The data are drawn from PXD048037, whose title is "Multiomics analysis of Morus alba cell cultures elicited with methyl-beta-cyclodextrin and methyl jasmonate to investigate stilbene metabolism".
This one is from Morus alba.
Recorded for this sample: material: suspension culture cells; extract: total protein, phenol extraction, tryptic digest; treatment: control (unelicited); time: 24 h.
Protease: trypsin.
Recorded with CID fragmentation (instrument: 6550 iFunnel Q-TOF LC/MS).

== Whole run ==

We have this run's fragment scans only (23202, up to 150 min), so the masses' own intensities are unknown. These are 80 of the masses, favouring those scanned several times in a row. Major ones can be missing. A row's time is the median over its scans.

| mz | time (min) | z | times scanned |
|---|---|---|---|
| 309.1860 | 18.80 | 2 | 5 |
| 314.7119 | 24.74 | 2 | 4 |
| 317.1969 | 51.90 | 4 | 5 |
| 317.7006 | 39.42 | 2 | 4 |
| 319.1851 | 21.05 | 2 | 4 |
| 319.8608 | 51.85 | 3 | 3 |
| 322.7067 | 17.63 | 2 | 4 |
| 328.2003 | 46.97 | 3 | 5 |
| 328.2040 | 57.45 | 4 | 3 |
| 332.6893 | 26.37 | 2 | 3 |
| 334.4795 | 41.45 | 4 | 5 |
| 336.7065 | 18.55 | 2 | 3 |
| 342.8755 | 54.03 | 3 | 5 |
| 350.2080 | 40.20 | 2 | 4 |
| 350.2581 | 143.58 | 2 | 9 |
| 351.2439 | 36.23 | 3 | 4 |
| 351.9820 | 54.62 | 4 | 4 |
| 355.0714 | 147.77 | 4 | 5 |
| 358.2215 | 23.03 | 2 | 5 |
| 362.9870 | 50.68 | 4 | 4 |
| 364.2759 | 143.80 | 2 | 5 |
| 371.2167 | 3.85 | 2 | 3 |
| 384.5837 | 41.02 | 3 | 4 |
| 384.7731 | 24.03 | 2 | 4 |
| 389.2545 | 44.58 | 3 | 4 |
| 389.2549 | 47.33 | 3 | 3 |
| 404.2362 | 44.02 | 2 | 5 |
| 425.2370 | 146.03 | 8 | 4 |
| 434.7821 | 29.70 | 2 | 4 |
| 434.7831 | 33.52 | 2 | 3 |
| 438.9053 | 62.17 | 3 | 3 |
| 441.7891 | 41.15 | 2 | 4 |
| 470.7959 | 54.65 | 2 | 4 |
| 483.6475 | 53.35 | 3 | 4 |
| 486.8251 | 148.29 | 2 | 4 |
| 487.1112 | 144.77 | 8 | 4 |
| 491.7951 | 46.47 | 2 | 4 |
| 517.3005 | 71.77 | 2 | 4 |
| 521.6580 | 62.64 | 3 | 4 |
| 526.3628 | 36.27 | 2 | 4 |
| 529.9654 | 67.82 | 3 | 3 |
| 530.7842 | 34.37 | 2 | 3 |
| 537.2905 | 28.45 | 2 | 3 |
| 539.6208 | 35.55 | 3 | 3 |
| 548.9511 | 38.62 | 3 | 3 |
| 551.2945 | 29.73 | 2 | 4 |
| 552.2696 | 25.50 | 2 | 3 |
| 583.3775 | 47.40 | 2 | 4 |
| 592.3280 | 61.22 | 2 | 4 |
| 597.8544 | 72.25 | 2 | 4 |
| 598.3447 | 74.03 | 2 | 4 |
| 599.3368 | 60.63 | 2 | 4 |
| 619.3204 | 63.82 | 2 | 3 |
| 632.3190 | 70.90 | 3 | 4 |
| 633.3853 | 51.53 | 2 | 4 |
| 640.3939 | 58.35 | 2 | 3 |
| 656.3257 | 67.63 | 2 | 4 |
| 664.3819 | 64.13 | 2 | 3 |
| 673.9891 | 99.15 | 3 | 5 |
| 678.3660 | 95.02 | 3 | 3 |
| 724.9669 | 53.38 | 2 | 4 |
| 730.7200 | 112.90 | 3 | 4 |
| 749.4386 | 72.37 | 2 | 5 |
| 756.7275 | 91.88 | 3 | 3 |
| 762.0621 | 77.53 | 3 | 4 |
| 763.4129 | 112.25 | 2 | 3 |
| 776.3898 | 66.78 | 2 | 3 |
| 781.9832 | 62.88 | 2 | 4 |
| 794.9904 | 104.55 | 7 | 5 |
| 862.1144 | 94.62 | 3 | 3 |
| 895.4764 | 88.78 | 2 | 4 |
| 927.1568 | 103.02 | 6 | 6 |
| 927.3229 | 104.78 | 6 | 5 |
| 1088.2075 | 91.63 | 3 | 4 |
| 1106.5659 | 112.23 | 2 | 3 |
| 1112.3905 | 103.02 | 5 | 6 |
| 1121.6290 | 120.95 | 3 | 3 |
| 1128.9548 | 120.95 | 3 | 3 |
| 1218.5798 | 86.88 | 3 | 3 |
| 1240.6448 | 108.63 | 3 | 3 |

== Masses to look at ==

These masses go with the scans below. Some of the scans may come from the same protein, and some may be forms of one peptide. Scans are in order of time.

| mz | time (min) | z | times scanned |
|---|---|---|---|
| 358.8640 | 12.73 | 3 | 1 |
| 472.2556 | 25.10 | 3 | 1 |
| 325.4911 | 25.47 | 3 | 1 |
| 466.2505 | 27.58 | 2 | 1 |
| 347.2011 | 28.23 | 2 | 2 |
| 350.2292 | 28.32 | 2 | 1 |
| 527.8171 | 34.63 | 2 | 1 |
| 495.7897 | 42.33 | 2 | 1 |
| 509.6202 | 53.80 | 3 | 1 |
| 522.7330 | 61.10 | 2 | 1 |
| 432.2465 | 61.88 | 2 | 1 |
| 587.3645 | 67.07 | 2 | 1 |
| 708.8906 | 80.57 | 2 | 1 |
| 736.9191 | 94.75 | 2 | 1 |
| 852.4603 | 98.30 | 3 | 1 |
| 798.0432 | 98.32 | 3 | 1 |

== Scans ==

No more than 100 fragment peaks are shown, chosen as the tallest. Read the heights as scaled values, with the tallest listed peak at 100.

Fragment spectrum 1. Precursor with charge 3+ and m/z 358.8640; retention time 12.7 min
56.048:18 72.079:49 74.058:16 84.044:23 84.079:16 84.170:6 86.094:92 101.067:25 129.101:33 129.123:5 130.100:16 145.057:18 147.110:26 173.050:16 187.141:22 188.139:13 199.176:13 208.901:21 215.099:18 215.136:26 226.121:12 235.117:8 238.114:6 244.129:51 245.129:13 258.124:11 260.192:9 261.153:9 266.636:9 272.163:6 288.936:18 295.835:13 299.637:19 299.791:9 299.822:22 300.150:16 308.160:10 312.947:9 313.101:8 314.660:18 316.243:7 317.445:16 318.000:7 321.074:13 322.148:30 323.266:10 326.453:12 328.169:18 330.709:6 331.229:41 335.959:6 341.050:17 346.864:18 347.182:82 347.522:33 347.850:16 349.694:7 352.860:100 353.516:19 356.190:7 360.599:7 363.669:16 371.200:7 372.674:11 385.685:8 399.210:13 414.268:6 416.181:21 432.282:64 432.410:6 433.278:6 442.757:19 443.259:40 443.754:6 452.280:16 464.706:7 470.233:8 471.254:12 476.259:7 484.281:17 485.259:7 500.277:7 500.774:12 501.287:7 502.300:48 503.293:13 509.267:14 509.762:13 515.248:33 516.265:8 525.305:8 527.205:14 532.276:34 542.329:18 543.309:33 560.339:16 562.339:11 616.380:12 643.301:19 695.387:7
Peptide call: GDKDVQTAIK, probability 98%
Source protein: Tryptophan synthase (L484_017799, W9RBZ6, Morus notabilis)
Fragment matches:
Imm-V: 72.079
Imm-T: 74.058
Imm-Q-NH3: 84.044
Imm-L/I: 86.094
y1-H2O: 129.101
a2: 145.057
y1: 147.110
b5^2+: 258.124
y2: 260.192
y5-NH3^2+: 272.163
b6^2+: 322.148
y3: 331.229
precursor-H2O^3+: 352.860
b7-H2O^2+: 363.669
b7^2+: 372.674
y4-H2O: 414.268
b4: 416.181
y4: 432.282
y8-H2O^2+: 442.757
y8-NH3^2+: 443.259
int. KDVQ: 471.254
y9-H2O^2+: 500.277
y9-NH3^2+: 500.774
b5: 515.248
y5-H2O: 542.329
y5-NH3: 543.309
y5: 560.339
b6: 643.301

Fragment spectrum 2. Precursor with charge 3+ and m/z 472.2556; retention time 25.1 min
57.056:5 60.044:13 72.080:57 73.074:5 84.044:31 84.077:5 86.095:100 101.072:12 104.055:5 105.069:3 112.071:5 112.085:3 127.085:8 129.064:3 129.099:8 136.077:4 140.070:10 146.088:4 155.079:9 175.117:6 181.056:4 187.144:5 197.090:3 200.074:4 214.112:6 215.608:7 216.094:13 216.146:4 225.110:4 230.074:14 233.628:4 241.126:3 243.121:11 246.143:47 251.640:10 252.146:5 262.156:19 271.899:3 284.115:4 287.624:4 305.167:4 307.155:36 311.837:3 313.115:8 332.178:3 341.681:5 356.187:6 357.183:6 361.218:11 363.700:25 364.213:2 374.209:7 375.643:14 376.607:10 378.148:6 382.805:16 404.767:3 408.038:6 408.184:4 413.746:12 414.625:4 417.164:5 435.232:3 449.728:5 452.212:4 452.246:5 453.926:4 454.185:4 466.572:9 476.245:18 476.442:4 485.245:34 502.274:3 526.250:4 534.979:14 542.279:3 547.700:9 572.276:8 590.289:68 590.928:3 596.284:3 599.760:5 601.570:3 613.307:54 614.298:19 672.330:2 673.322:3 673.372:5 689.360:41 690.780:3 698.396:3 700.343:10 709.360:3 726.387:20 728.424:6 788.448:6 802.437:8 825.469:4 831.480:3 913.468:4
Peptide call: RAEQQLVNDVSR, probability 90%
Source protein: Aspartate aminotransferase (L484_007268, W9S171, Morus notabilis)
Fragment matches:
Imm-S: 60.044
Imm-V: 72.080
Imm-E-H2O: 84.044
Imm-L/I: 86.095
Imm-Q: 101.072
Imm-R-NH3: 112.085
y1: 175.117
y2: 262.156
b5^2+: 307.155
b3: 357.183
y3: 361.218
b6^2+: 363.700
precursor-NH3^3+: 466.572
y4: 476.245
b4: 485.245
y5-H2O: 572.276
y5: 590.289
b5-NH3: 596.284
b5: 613.307
y6-NH3: 672.330
y6: 689.360
a6: 698.396
b6-NH3: 709.360
b6: 726.387
y7: 802.437
b7: 825.469
y8-NH3: 913.468

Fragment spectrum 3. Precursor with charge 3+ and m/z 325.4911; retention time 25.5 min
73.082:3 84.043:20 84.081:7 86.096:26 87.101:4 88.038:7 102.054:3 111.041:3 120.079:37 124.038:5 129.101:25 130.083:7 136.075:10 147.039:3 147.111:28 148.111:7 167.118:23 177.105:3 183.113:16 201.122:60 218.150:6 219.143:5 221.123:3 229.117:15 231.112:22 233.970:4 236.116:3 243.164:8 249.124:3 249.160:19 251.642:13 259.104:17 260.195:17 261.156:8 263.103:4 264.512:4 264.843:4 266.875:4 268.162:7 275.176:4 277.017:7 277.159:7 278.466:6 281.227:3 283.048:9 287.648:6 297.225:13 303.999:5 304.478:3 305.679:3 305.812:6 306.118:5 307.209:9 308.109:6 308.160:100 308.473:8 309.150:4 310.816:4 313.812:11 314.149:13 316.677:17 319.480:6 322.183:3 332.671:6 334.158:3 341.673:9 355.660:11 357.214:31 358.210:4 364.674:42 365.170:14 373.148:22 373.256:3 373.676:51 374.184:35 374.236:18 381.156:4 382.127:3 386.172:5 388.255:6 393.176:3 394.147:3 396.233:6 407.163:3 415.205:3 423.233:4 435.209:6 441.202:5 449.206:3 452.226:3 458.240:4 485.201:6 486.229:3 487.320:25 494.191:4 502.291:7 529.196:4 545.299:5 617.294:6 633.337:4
Peptide call: none found

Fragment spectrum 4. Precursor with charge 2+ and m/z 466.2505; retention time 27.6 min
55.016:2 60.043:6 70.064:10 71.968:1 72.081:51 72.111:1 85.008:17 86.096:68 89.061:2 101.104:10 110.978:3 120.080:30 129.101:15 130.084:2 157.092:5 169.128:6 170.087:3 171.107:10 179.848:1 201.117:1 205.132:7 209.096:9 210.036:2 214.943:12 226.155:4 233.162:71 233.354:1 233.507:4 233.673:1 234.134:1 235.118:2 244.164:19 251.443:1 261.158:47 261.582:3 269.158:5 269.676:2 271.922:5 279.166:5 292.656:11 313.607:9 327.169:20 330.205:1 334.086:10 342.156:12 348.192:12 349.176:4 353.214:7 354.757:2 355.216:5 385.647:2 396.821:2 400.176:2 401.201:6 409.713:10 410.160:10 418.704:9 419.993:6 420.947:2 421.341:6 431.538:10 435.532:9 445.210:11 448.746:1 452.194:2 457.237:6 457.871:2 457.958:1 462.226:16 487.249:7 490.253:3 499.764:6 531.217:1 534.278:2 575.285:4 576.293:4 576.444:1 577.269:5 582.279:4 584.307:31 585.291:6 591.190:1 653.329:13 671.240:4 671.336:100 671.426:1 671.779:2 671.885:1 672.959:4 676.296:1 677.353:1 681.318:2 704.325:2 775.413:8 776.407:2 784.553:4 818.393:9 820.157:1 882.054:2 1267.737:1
Peptide call: LFSPDQPK, probability 95%
Source protein: DUF642 domain-containing protein (L484_021680, W9S6P4, Morus notabilis)
Fragment matches:
Imm-S: 60.043
Imm-P: 70.064
Imm-L/I: 86.096
Imm-F: 120.080
y1-H2O: 129.101
y1-NH3: 130.084
y2-H2O: 226.155
a2: 233.162
y2: 244.164
b2: 261.158
y5^2+: 292.656
y6-H2O^2+: 327.169
b3: 348.192
y7^2+: 409.713
precursor-H2O^2+: 457.237
y4: 487.249
y5: 584.307
y6-H2O: 653.329
y6: 671.336
y7: 818.393

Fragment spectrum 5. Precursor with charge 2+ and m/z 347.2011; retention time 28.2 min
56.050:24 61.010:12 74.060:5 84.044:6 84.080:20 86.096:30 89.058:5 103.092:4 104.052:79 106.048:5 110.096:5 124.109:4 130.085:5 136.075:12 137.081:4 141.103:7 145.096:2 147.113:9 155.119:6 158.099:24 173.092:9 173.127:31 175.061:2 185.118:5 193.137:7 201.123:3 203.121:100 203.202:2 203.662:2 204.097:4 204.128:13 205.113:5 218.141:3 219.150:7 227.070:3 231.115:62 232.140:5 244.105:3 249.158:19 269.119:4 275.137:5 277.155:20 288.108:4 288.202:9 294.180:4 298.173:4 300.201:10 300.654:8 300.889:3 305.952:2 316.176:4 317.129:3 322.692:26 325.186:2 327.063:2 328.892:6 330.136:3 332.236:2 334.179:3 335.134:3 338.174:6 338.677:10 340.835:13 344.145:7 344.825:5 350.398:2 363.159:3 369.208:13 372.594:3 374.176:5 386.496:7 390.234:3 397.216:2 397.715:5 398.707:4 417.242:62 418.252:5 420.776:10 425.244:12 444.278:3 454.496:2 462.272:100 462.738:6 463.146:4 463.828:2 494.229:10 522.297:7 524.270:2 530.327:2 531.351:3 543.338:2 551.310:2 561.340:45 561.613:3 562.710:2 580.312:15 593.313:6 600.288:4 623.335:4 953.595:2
Peptide call: no confident match

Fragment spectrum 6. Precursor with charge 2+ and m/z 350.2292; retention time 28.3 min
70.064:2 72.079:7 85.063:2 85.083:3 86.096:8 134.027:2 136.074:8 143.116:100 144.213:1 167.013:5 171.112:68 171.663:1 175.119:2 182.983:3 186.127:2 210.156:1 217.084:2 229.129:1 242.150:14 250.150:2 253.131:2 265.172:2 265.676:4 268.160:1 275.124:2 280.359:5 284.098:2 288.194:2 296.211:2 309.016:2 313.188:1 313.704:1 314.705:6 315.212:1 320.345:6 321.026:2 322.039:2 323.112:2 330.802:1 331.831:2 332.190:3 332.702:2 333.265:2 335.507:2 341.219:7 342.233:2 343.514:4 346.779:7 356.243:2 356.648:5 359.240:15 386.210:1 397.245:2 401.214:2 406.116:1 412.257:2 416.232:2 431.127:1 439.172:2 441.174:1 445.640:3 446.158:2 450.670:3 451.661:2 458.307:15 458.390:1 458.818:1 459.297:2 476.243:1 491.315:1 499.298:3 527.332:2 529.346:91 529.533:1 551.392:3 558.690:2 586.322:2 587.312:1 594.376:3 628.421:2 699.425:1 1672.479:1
Peptide call: AVAVALR, probability 98%
Source protein: Dihydrolipoamide acetyltransferase component of pyruvate dehydrogenase complex (L484_016821, W9SF29, Morus notabilis)
Fragment matches:
Imm-V: 72.079
Imm-L/I: 86.096
a2: 143.116
b2: 171.112
y1: 175.119
b3: 242.150
y5^2+: 265.172
y6^2+: 314.705
b4: 341.219
y3: 359.240
b5: 412.257
y4: 458.307
y5: 529.346
y6: 628.421

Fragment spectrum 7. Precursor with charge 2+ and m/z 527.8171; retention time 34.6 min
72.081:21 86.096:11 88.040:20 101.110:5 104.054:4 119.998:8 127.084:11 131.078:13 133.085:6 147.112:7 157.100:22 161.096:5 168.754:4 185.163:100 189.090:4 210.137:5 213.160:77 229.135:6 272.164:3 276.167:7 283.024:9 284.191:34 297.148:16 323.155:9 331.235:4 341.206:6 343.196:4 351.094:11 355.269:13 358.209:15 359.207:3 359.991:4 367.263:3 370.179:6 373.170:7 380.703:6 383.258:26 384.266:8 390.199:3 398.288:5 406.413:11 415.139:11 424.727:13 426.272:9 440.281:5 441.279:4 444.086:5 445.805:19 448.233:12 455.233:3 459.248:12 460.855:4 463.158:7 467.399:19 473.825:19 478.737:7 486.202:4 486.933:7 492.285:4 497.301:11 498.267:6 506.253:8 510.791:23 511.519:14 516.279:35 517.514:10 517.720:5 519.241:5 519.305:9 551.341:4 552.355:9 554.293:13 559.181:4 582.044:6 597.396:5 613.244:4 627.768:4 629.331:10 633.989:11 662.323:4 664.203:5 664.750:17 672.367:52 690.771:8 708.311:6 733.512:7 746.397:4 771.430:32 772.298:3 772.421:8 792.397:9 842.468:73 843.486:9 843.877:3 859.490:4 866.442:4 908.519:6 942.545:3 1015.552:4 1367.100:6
Peptide call: LVAVGVGTPNK, probability 99%
Source protein: Thioredoxin-like protein AAED1 (L484_012993, W9SJU5, Morus notabilis)
Fragment matches:
Imm-V: 72.081
Imm-L/I: 86.096
y1: 147.112
a2: 185.163
b2: 213.160
b3: 284.191
a4: 355.269
y3: 358.209
b4: 383.258
b5: 440.281
y4: 459.248
y5-H2O: 498.267
y5: 516.279
precursor-NH3^2+: 519.305
y7: 672.367
y8: 771.430
y9: 842.468
b10: 908.519

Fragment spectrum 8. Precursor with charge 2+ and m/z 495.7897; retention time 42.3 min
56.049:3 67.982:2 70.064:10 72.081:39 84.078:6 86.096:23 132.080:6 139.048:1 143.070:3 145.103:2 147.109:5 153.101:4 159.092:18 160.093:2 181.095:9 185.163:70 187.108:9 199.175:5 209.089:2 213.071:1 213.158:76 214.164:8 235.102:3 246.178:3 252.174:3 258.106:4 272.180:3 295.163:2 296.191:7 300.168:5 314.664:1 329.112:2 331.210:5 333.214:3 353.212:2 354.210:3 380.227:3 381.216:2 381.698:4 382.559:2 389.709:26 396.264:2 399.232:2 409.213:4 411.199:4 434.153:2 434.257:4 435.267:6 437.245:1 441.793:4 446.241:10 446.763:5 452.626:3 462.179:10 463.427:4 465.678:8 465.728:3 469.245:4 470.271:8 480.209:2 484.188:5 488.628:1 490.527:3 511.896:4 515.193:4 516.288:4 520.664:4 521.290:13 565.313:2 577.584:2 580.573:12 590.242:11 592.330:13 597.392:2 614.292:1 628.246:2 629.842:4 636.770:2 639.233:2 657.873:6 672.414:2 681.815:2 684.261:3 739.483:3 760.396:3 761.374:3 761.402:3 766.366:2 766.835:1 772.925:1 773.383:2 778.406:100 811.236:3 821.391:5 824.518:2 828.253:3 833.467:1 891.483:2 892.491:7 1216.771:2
Peptide call: VLWASTSVK, probability 90%
Source protein: Uncharacterized protein (L484_001779, W9QU78, Morus notabilis)
Fragment matches:
Imm-V: 72.081
Imm-L/I: 86.096
Imm-W: 159.092
a2: 185.163
int. SV: 187.108
b2: 213.158
b2 isotope: 214.164
y2: 246.178
int. LW: 300.168
y3: 333.214
y7^2+: 389.709
b3: 399.232
y4: 434.257
y8-H2O^2+: 437.245
y8^2+: 446.241
b4: 470.271
y5: 521.290
y6: 592.330
y7-H2O: 760.396
y7-NH3: 761.374
y7: 778.406
y8: 891.483

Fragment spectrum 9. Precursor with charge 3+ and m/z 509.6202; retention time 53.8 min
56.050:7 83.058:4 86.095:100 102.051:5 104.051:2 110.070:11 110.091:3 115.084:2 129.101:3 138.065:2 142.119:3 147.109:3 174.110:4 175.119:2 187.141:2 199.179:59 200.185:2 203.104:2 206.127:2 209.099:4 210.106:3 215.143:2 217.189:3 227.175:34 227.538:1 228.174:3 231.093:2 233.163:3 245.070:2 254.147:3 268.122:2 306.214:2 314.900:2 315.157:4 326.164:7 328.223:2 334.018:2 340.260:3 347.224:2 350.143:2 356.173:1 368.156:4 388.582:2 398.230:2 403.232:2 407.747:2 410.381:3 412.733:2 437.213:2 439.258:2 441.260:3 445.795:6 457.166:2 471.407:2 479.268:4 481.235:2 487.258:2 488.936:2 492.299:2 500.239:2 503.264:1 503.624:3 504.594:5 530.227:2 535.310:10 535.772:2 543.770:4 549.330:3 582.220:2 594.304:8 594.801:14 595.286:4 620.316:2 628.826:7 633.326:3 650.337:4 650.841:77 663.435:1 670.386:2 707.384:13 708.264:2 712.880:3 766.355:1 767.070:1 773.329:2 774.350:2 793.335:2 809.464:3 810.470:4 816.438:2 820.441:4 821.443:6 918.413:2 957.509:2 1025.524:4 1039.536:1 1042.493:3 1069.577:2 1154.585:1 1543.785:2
Peptide call: ILITEHGLDTSSLK, probability 99%
Source protein: Dihydrolipoamide acetyltransferase component of pyruvate dehydrogenase complex (L484_016821, W9SF29, Morus notabilis)
Fragment matches:
Imm-L/I: 86.095
Imm-H: 110.070
a2: 199.179
b2: 227.175
int. LIT: 328.223
b3: 340.260
y3: 347.224
int. TEH: 368.156
int. EHGL: 437.213
b8^2+: 439.258
precursor-H2O^3+: 503.624
y5: 535.310
y10^2+: 543.770
y11^2+: 594.304
y6: 650.337
y12^2+: 650.841
y13^2+: 707.384
y8: 820.441
y9: 957.509

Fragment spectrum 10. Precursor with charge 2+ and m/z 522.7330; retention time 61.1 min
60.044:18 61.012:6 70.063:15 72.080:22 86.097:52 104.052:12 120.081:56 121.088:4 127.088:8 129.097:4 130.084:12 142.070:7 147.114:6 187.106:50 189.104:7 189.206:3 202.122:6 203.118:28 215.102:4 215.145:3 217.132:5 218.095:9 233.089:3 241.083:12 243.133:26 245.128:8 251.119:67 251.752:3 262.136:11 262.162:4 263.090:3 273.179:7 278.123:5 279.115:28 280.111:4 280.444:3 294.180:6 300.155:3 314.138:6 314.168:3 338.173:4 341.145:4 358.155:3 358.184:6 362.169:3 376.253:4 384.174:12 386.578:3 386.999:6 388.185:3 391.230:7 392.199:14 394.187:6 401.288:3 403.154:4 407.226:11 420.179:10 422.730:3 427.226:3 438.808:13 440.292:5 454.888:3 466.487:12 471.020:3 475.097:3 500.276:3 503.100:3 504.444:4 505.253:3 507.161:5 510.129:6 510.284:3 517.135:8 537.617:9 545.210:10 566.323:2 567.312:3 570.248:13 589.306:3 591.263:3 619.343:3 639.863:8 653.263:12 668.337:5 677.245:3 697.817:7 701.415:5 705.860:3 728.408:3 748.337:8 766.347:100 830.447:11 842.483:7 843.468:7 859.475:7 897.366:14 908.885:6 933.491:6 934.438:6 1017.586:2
Peptide call: FMLEMMDK, probability 80%
Source protein: Ribulose-phosphate 3-epimerase (L484_017617, W9SGF0, Morus notabilis), if the peptide is right
Fragment matches:
Imm-L/I: 86.097
Imm-M: 104.052
Imm-F: 120.081
y1-NH3: 130.084
y1: 147.114
a2: 251.119
y2: 262.136
b2: 279.115
b3: 392.199
y5: 653.263
y6-H2O: 748.337
y6: 766.347

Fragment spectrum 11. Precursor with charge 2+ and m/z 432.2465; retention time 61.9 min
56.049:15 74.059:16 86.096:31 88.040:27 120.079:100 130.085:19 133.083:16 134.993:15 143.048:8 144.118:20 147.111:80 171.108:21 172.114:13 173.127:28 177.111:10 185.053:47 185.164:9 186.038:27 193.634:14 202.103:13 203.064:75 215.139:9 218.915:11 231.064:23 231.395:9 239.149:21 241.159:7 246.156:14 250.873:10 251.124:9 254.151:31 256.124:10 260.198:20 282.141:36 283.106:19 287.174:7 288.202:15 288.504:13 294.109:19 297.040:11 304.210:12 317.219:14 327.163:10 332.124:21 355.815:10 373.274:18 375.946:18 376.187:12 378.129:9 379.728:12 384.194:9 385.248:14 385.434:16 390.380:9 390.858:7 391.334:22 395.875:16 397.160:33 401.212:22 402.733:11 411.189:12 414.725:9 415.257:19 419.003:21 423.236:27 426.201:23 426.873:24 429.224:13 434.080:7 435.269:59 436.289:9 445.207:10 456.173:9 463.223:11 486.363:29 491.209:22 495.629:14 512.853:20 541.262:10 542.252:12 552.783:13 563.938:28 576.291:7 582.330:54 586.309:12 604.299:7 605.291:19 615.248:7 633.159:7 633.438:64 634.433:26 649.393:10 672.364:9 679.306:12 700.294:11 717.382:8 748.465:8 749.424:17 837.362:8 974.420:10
Peptide call: DDFLLIK, probability 99%
Source protein: 60S ribosomal protein L3 (L484_004471, W9S5Y9, Morus notabilis)
Fragment matches:
Imm-L/I: 86.096
a1: 88.040
Imm-F: 120.079
y1-NH3: 130.085
y1: 147.111
a2: 203.064
b2: 231.064
y2: 260.198
y5^2+: 317.219
y3: 373.274
int. DFL: 376.187
b3: 378.129
precursor-H2O^2+: 423.236
y4: 486.363
b4: 491.209
b5: 604.299
y5: 633.438
b6: 717.382
y6: 748.465

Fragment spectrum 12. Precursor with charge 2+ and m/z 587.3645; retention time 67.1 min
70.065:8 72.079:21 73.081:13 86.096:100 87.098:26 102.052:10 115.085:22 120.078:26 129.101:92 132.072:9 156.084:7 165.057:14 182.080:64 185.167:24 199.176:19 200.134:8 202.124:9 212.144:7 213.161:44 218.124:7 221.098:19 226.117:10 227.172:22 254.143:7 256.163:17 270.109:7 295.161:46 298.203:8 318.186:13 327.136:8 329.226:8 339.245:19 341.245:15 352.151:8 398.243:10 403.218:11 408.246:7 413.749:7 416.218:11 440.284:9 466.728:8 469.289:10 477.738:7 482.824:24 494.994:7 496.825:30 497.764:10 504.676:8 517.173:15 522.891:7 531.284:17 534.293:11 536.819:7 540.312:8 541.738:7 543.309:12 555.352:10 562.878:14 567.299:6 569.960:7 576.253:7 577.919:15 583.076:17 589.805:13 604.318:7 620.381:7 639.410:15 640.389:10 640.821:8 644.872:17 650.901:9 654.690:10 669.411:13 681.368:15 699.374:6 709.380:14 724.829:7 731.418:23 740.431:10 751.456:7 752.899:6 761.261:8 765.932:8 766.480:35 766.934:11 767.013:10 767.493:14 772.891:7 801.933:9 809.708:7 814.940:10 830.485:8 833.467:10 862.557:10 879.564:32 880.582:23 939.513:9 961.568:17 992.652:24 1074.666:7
Peptide call: VLKPGGTILLY, probability 98%
Source protein: Anamorsin homolog (L484_014980, W9SI96, Morus notabilis)
Fragment matches:
Imm-P: 70.065
Imm-V: 72.079
Imm-L/I: 86.096
y1: 182.080
a2: 185.167
b2: 213.161
y2: 295.161
y3: 408.246
b9^2+: 440.284
b10^2+: 496.825
b8: 766.480
y8: 833.467
b9: 879.564
y9: 961.568
b10: 992.652
y10: 1074.666

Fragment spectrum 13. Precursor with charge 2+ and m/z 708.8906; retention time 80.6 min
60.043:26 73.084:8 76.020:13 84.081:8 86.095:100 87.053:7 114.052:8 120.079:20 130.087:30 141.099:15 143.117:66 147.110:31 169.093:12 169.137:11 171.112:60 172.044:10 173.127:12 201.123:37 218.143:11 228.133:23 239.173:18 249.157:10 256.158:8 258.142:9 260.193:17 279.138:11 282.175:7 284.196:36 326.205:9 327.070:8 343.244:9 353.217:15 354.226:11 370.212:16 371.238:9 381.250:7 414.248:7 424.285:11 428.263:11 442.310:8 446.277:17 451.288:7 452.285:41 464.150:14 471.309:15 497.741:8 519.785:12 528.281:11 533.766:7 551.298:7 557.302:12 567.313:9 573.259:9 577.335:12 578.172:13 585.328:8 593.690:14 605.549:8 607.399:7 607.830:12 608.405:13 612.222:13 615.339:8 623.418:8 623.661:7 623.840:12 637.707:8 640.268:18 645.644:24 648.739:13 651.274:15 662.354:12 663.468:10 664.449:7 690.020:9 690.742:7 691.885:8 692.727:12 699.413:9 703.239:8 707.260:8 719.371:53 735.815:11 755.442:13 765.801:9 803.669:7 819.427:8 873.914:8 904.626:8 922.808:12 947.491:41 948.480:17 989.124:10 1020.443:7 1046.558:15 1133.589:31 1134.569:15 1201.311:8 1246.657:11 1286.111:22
Peptide call: AVLSVDLGSEWLK, probability 99%
Source protein: Heat shock 70 kDa protein 17 (L484_017703, W9SM97, Morus notabilis)
Fragment matches:
Imm-K-NH3: 84.081
Imm-L/I: 86.095
y1-NH3: 130.087
a2: 143.117
b2: 171.112
y2: 260.193
b3: 284.196
b4-H2O: 353.217
y3: 446.277
b5-H2O: 452.285
y4-H2O: 557.302
b6-H2O: 567.313
b6: 585.328
y11^2+: 623.840
y5: 662.354
y6: 719.371
b8: 755.442
y8: 947.491
y9: 1046.558
y10: 1133.589
y11: 1246.657

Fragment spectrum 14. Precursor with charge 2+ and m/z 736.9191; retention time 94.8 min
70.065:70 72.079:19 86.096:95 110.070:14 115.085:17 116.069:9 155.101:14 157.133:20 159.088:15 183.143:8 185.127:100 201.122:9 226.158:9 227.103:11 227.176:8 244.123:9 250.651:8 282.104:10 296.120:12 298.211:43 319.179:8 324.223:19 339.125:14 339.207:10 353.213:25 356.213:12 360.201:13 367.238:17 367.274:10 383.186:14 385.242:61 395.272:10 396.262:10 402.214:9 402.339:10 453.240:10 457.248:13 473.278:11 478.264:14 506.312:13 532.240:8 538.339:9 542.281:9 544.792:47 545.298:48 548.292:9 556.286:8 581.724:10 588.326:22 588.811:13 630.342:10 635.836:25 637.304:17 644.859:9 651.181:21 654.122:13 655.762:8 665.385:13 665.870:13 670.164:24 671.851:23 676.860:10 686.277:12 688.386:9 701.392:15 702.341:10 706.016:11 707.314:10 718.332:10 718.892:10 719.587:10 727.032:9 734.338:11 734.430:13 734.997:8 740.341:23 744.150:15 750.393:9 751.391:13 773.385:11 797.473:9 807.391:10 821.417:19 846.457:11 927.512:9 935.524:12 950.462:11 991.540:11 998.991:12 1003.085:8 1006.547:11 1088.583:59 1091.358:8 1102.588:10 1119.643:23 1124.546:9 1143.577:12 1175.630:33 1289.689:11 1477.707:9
Peptide call: AILSPEQFWILR, probability 99%
Source protein: Peptide-methionine (R)-S-oxide reductase (L484_011296, W9SGP3, Morus notabilis)
Fragment matches:
Imm-P: 70.065
Imm-L/I: 86.096
a2: 157.133
Imm-W: 159.088
b2: 185.127
b3: 298.211
b4-H2O: 367.238
b4: 385.242
y8^2+: 544.792
y8^2+ isotope: 545.298
y10^2+: 644.859
y11^2+: 701.392
y5: 734.430
y7: 991.540
y8: 1088.583
y9: 1175.630

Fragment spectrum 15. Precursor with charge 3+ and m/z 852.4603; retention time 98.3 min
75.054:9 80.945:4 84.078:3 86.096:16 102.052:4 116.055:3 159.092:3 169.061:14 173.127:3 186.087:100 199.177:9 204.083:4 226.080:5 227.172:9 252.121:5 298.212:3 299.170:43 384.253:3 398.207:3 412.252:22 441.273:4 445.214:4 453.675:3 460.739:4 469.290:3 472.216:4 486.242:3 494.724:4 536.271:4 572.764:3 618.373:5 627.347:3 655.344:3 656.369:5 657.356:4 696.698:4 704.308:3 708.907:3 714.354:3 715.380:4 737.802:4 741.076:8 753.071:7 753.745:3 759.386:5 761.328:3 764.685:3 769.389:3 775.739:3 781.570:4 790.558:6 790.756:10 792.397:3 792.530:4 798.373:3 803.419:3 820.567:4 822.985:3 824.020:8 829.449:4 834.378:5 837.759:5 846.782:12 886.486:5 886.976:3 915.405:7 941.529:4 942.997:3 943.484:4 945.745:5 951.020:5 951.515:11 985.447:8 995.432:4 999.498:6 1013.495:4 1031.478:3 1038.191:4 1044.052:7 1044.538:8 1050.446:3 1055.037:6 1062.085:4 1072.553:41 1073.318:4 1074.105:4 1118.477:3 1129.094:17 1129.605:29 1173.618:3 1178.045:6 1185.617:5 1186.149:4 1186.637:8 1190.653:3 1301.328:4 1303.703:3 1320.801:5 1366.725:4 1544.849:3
Peptide call: GQIIGWENIELISDRPLETMLK, probability 90%
Source protein: dihydropyrimidine dehydrogenase (NADP(+)) (L484_019329, W9RAZ6, Morus notabilis)
Fragment matches:
Imm-L/I: 86.096
Imm-W: 159.092
b2-NH3: 169.061
b2: 186.087
b3: 299.170
b4: 412.252
b6: 655.344
y20^3+: 790.756
y14^2+: 829.449
precursor-NH3^3+: 846.782
y15^2+: 886.486
y16^2+: 951.020
y16^2+ isotope: 951.515
y17^2+: 1044.052
y18^2+: 1072.553
y19^2+: 1129.094
y19^2+ isotope: 1129.605
y20^2+: 1185.617
b12: 1366.725
y13: 1544.849

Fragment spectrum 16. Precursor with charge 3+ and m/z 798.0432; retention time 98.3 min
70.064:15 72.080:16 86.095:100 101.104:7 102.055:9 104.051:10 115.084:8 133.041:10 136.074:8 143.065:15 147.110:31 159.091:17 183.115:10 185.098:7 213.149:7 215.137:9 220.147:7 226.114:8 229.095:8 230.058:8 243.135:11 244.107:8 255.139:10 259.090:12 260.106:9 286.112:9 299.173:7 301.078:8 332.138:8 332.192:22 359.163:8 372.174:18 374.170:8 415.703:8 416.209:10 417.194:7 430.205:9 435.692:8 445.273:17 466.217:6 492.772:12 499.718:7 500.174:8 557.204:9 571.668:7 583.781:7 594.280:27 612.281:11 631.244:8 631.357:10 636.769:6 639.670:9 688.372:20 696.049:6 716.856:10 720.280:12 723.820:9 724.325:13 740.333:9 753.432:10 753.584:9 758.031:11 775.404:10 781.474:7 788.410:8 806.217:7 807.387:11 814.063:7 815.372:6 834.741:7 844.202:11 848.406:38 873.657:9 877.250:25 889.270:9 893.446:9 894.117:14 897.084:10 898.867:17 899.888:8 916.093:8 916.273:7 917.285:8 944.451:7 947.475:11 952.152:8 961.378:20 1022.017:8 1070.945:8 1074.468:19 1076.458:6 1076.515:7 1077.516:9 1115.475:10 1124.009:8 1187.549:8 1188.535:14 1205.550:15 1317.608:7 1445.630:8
Peptide call: MGAAVGQDC[Carbamidomethyl]ALLEEVC[Carbamidomethyl]GWINAK, probability 99%
Source protein: dihydropyrimidine dehydrogenase (NADP(+)) (L484_019329, W9RAZ6, Morus notabilis)
Fragment matches:
Imm-V: 72.080
Imm-L/I: 86.095
Imm-E: 102.055
Imm-M: 104.051
Imm-C(cam): 133.041
y1: 147.110
Imm-W: 159.091
b3: 260.106
y3: 332.192
int. LEE: 372.174
b5: 430.205
y4: 445.273
y10-H2O^2+: 594.280
y5: 631.357
y6: 688.372
y7: 848.406
y16-H2O^2+: 944.451
y8: 947.475
b10: 961.378
b11: 1074.468
y9: 1076.515
y9 isotope: 1077.516
b12: 1187.549
y10-NH3: 1188.535
y10: 1205.550
b14: 1445.630

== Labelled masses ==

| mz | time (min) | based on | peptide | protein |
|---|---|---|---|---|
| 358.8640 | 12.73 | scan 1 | GDKDVQTAIK | Tryptophan synthase (W9RBZ6) |
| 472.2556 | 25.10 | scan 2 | RAEQQLVNDVSR | Aspartate aminotransferase (W9S171) |
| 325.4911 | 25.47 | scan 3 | unknown | - |
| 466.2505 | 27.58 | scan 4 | LFSPDQPK | DUF642 domain-containing protein (W9S6P4) |
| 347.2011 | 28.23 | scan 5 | unknown | - |
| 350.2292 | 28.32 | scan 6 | AVAVALR | Dihydrolipoamide acetyltransferase component of pyruvate dehydrogenase complex (W9SF29) |
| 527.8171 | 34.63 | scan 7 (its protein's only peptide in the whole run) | LVAVGVGTPNK | Thioredoxin-like protein AAED1 (W9SJU5) (rests on one peptide) |
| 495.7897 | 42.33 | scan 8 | VLWASTSVK | Uncharacterized protein (W9QU78) |
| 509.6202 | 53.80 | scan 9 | ILITEHGLDTSSLK | Dihydrolipoamide acetyltransferase component of pyruvate dehydrogenase complex (W9SF29) |
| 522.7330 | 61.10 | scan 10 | FMLEMMDK (uncertain) | Ribulose-phosphate 3-epimerase (W9SGF0), if the peptide is right |
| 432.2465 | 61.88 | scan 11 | DDFLLIK | 60S ribosomal protein L3 (W9S5Y9) |
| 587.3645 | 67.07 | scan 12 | VLKPGGTILLY | Anamorsin homolog (W9SI96) |
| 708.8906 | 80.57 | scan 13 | AVLSVDLGSEWLK | Heat shock 70 kDa protein 17 (W9SM97) |
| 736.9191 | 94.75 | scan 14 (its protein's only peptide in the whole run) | AILSPEQFWILR | Peptide-methionine (R)-S-oxide reductase (W9SGP3) (rests on one peptide) |
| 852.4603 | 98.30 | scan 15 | GQIIGWENIELISDRPLETMLK | dihydropyrimidine dehydrogenase (NADP(+)) (W9RAZ6) |
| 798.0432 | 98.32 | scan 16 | MGAAVGQDC[Carbamidomethyl]ALLEEVC[Carbamidomethyl]GWINAK | dihydropyrimidine dehydrogenase (NADP(+)) (W9RAZ6) |

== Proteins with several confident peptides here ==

- Scans 6 and 9: 2 peptides of Dihydrolipoamide acetyltransferase component of pyruvate dehydrogenase complex (L484_016821, W9SF29, Morus notabilis). These scans cover residues 335-348 and 470-476 of its 639 residues.
- Scans 15 and 16: 2 peptides of dihydropyrimidine dehydrogenase (NADP(+)) (L484_019329, W9RAZ6, Morus notabilis). These scans cover residues 118-139 and 196-217 of its 423 residues.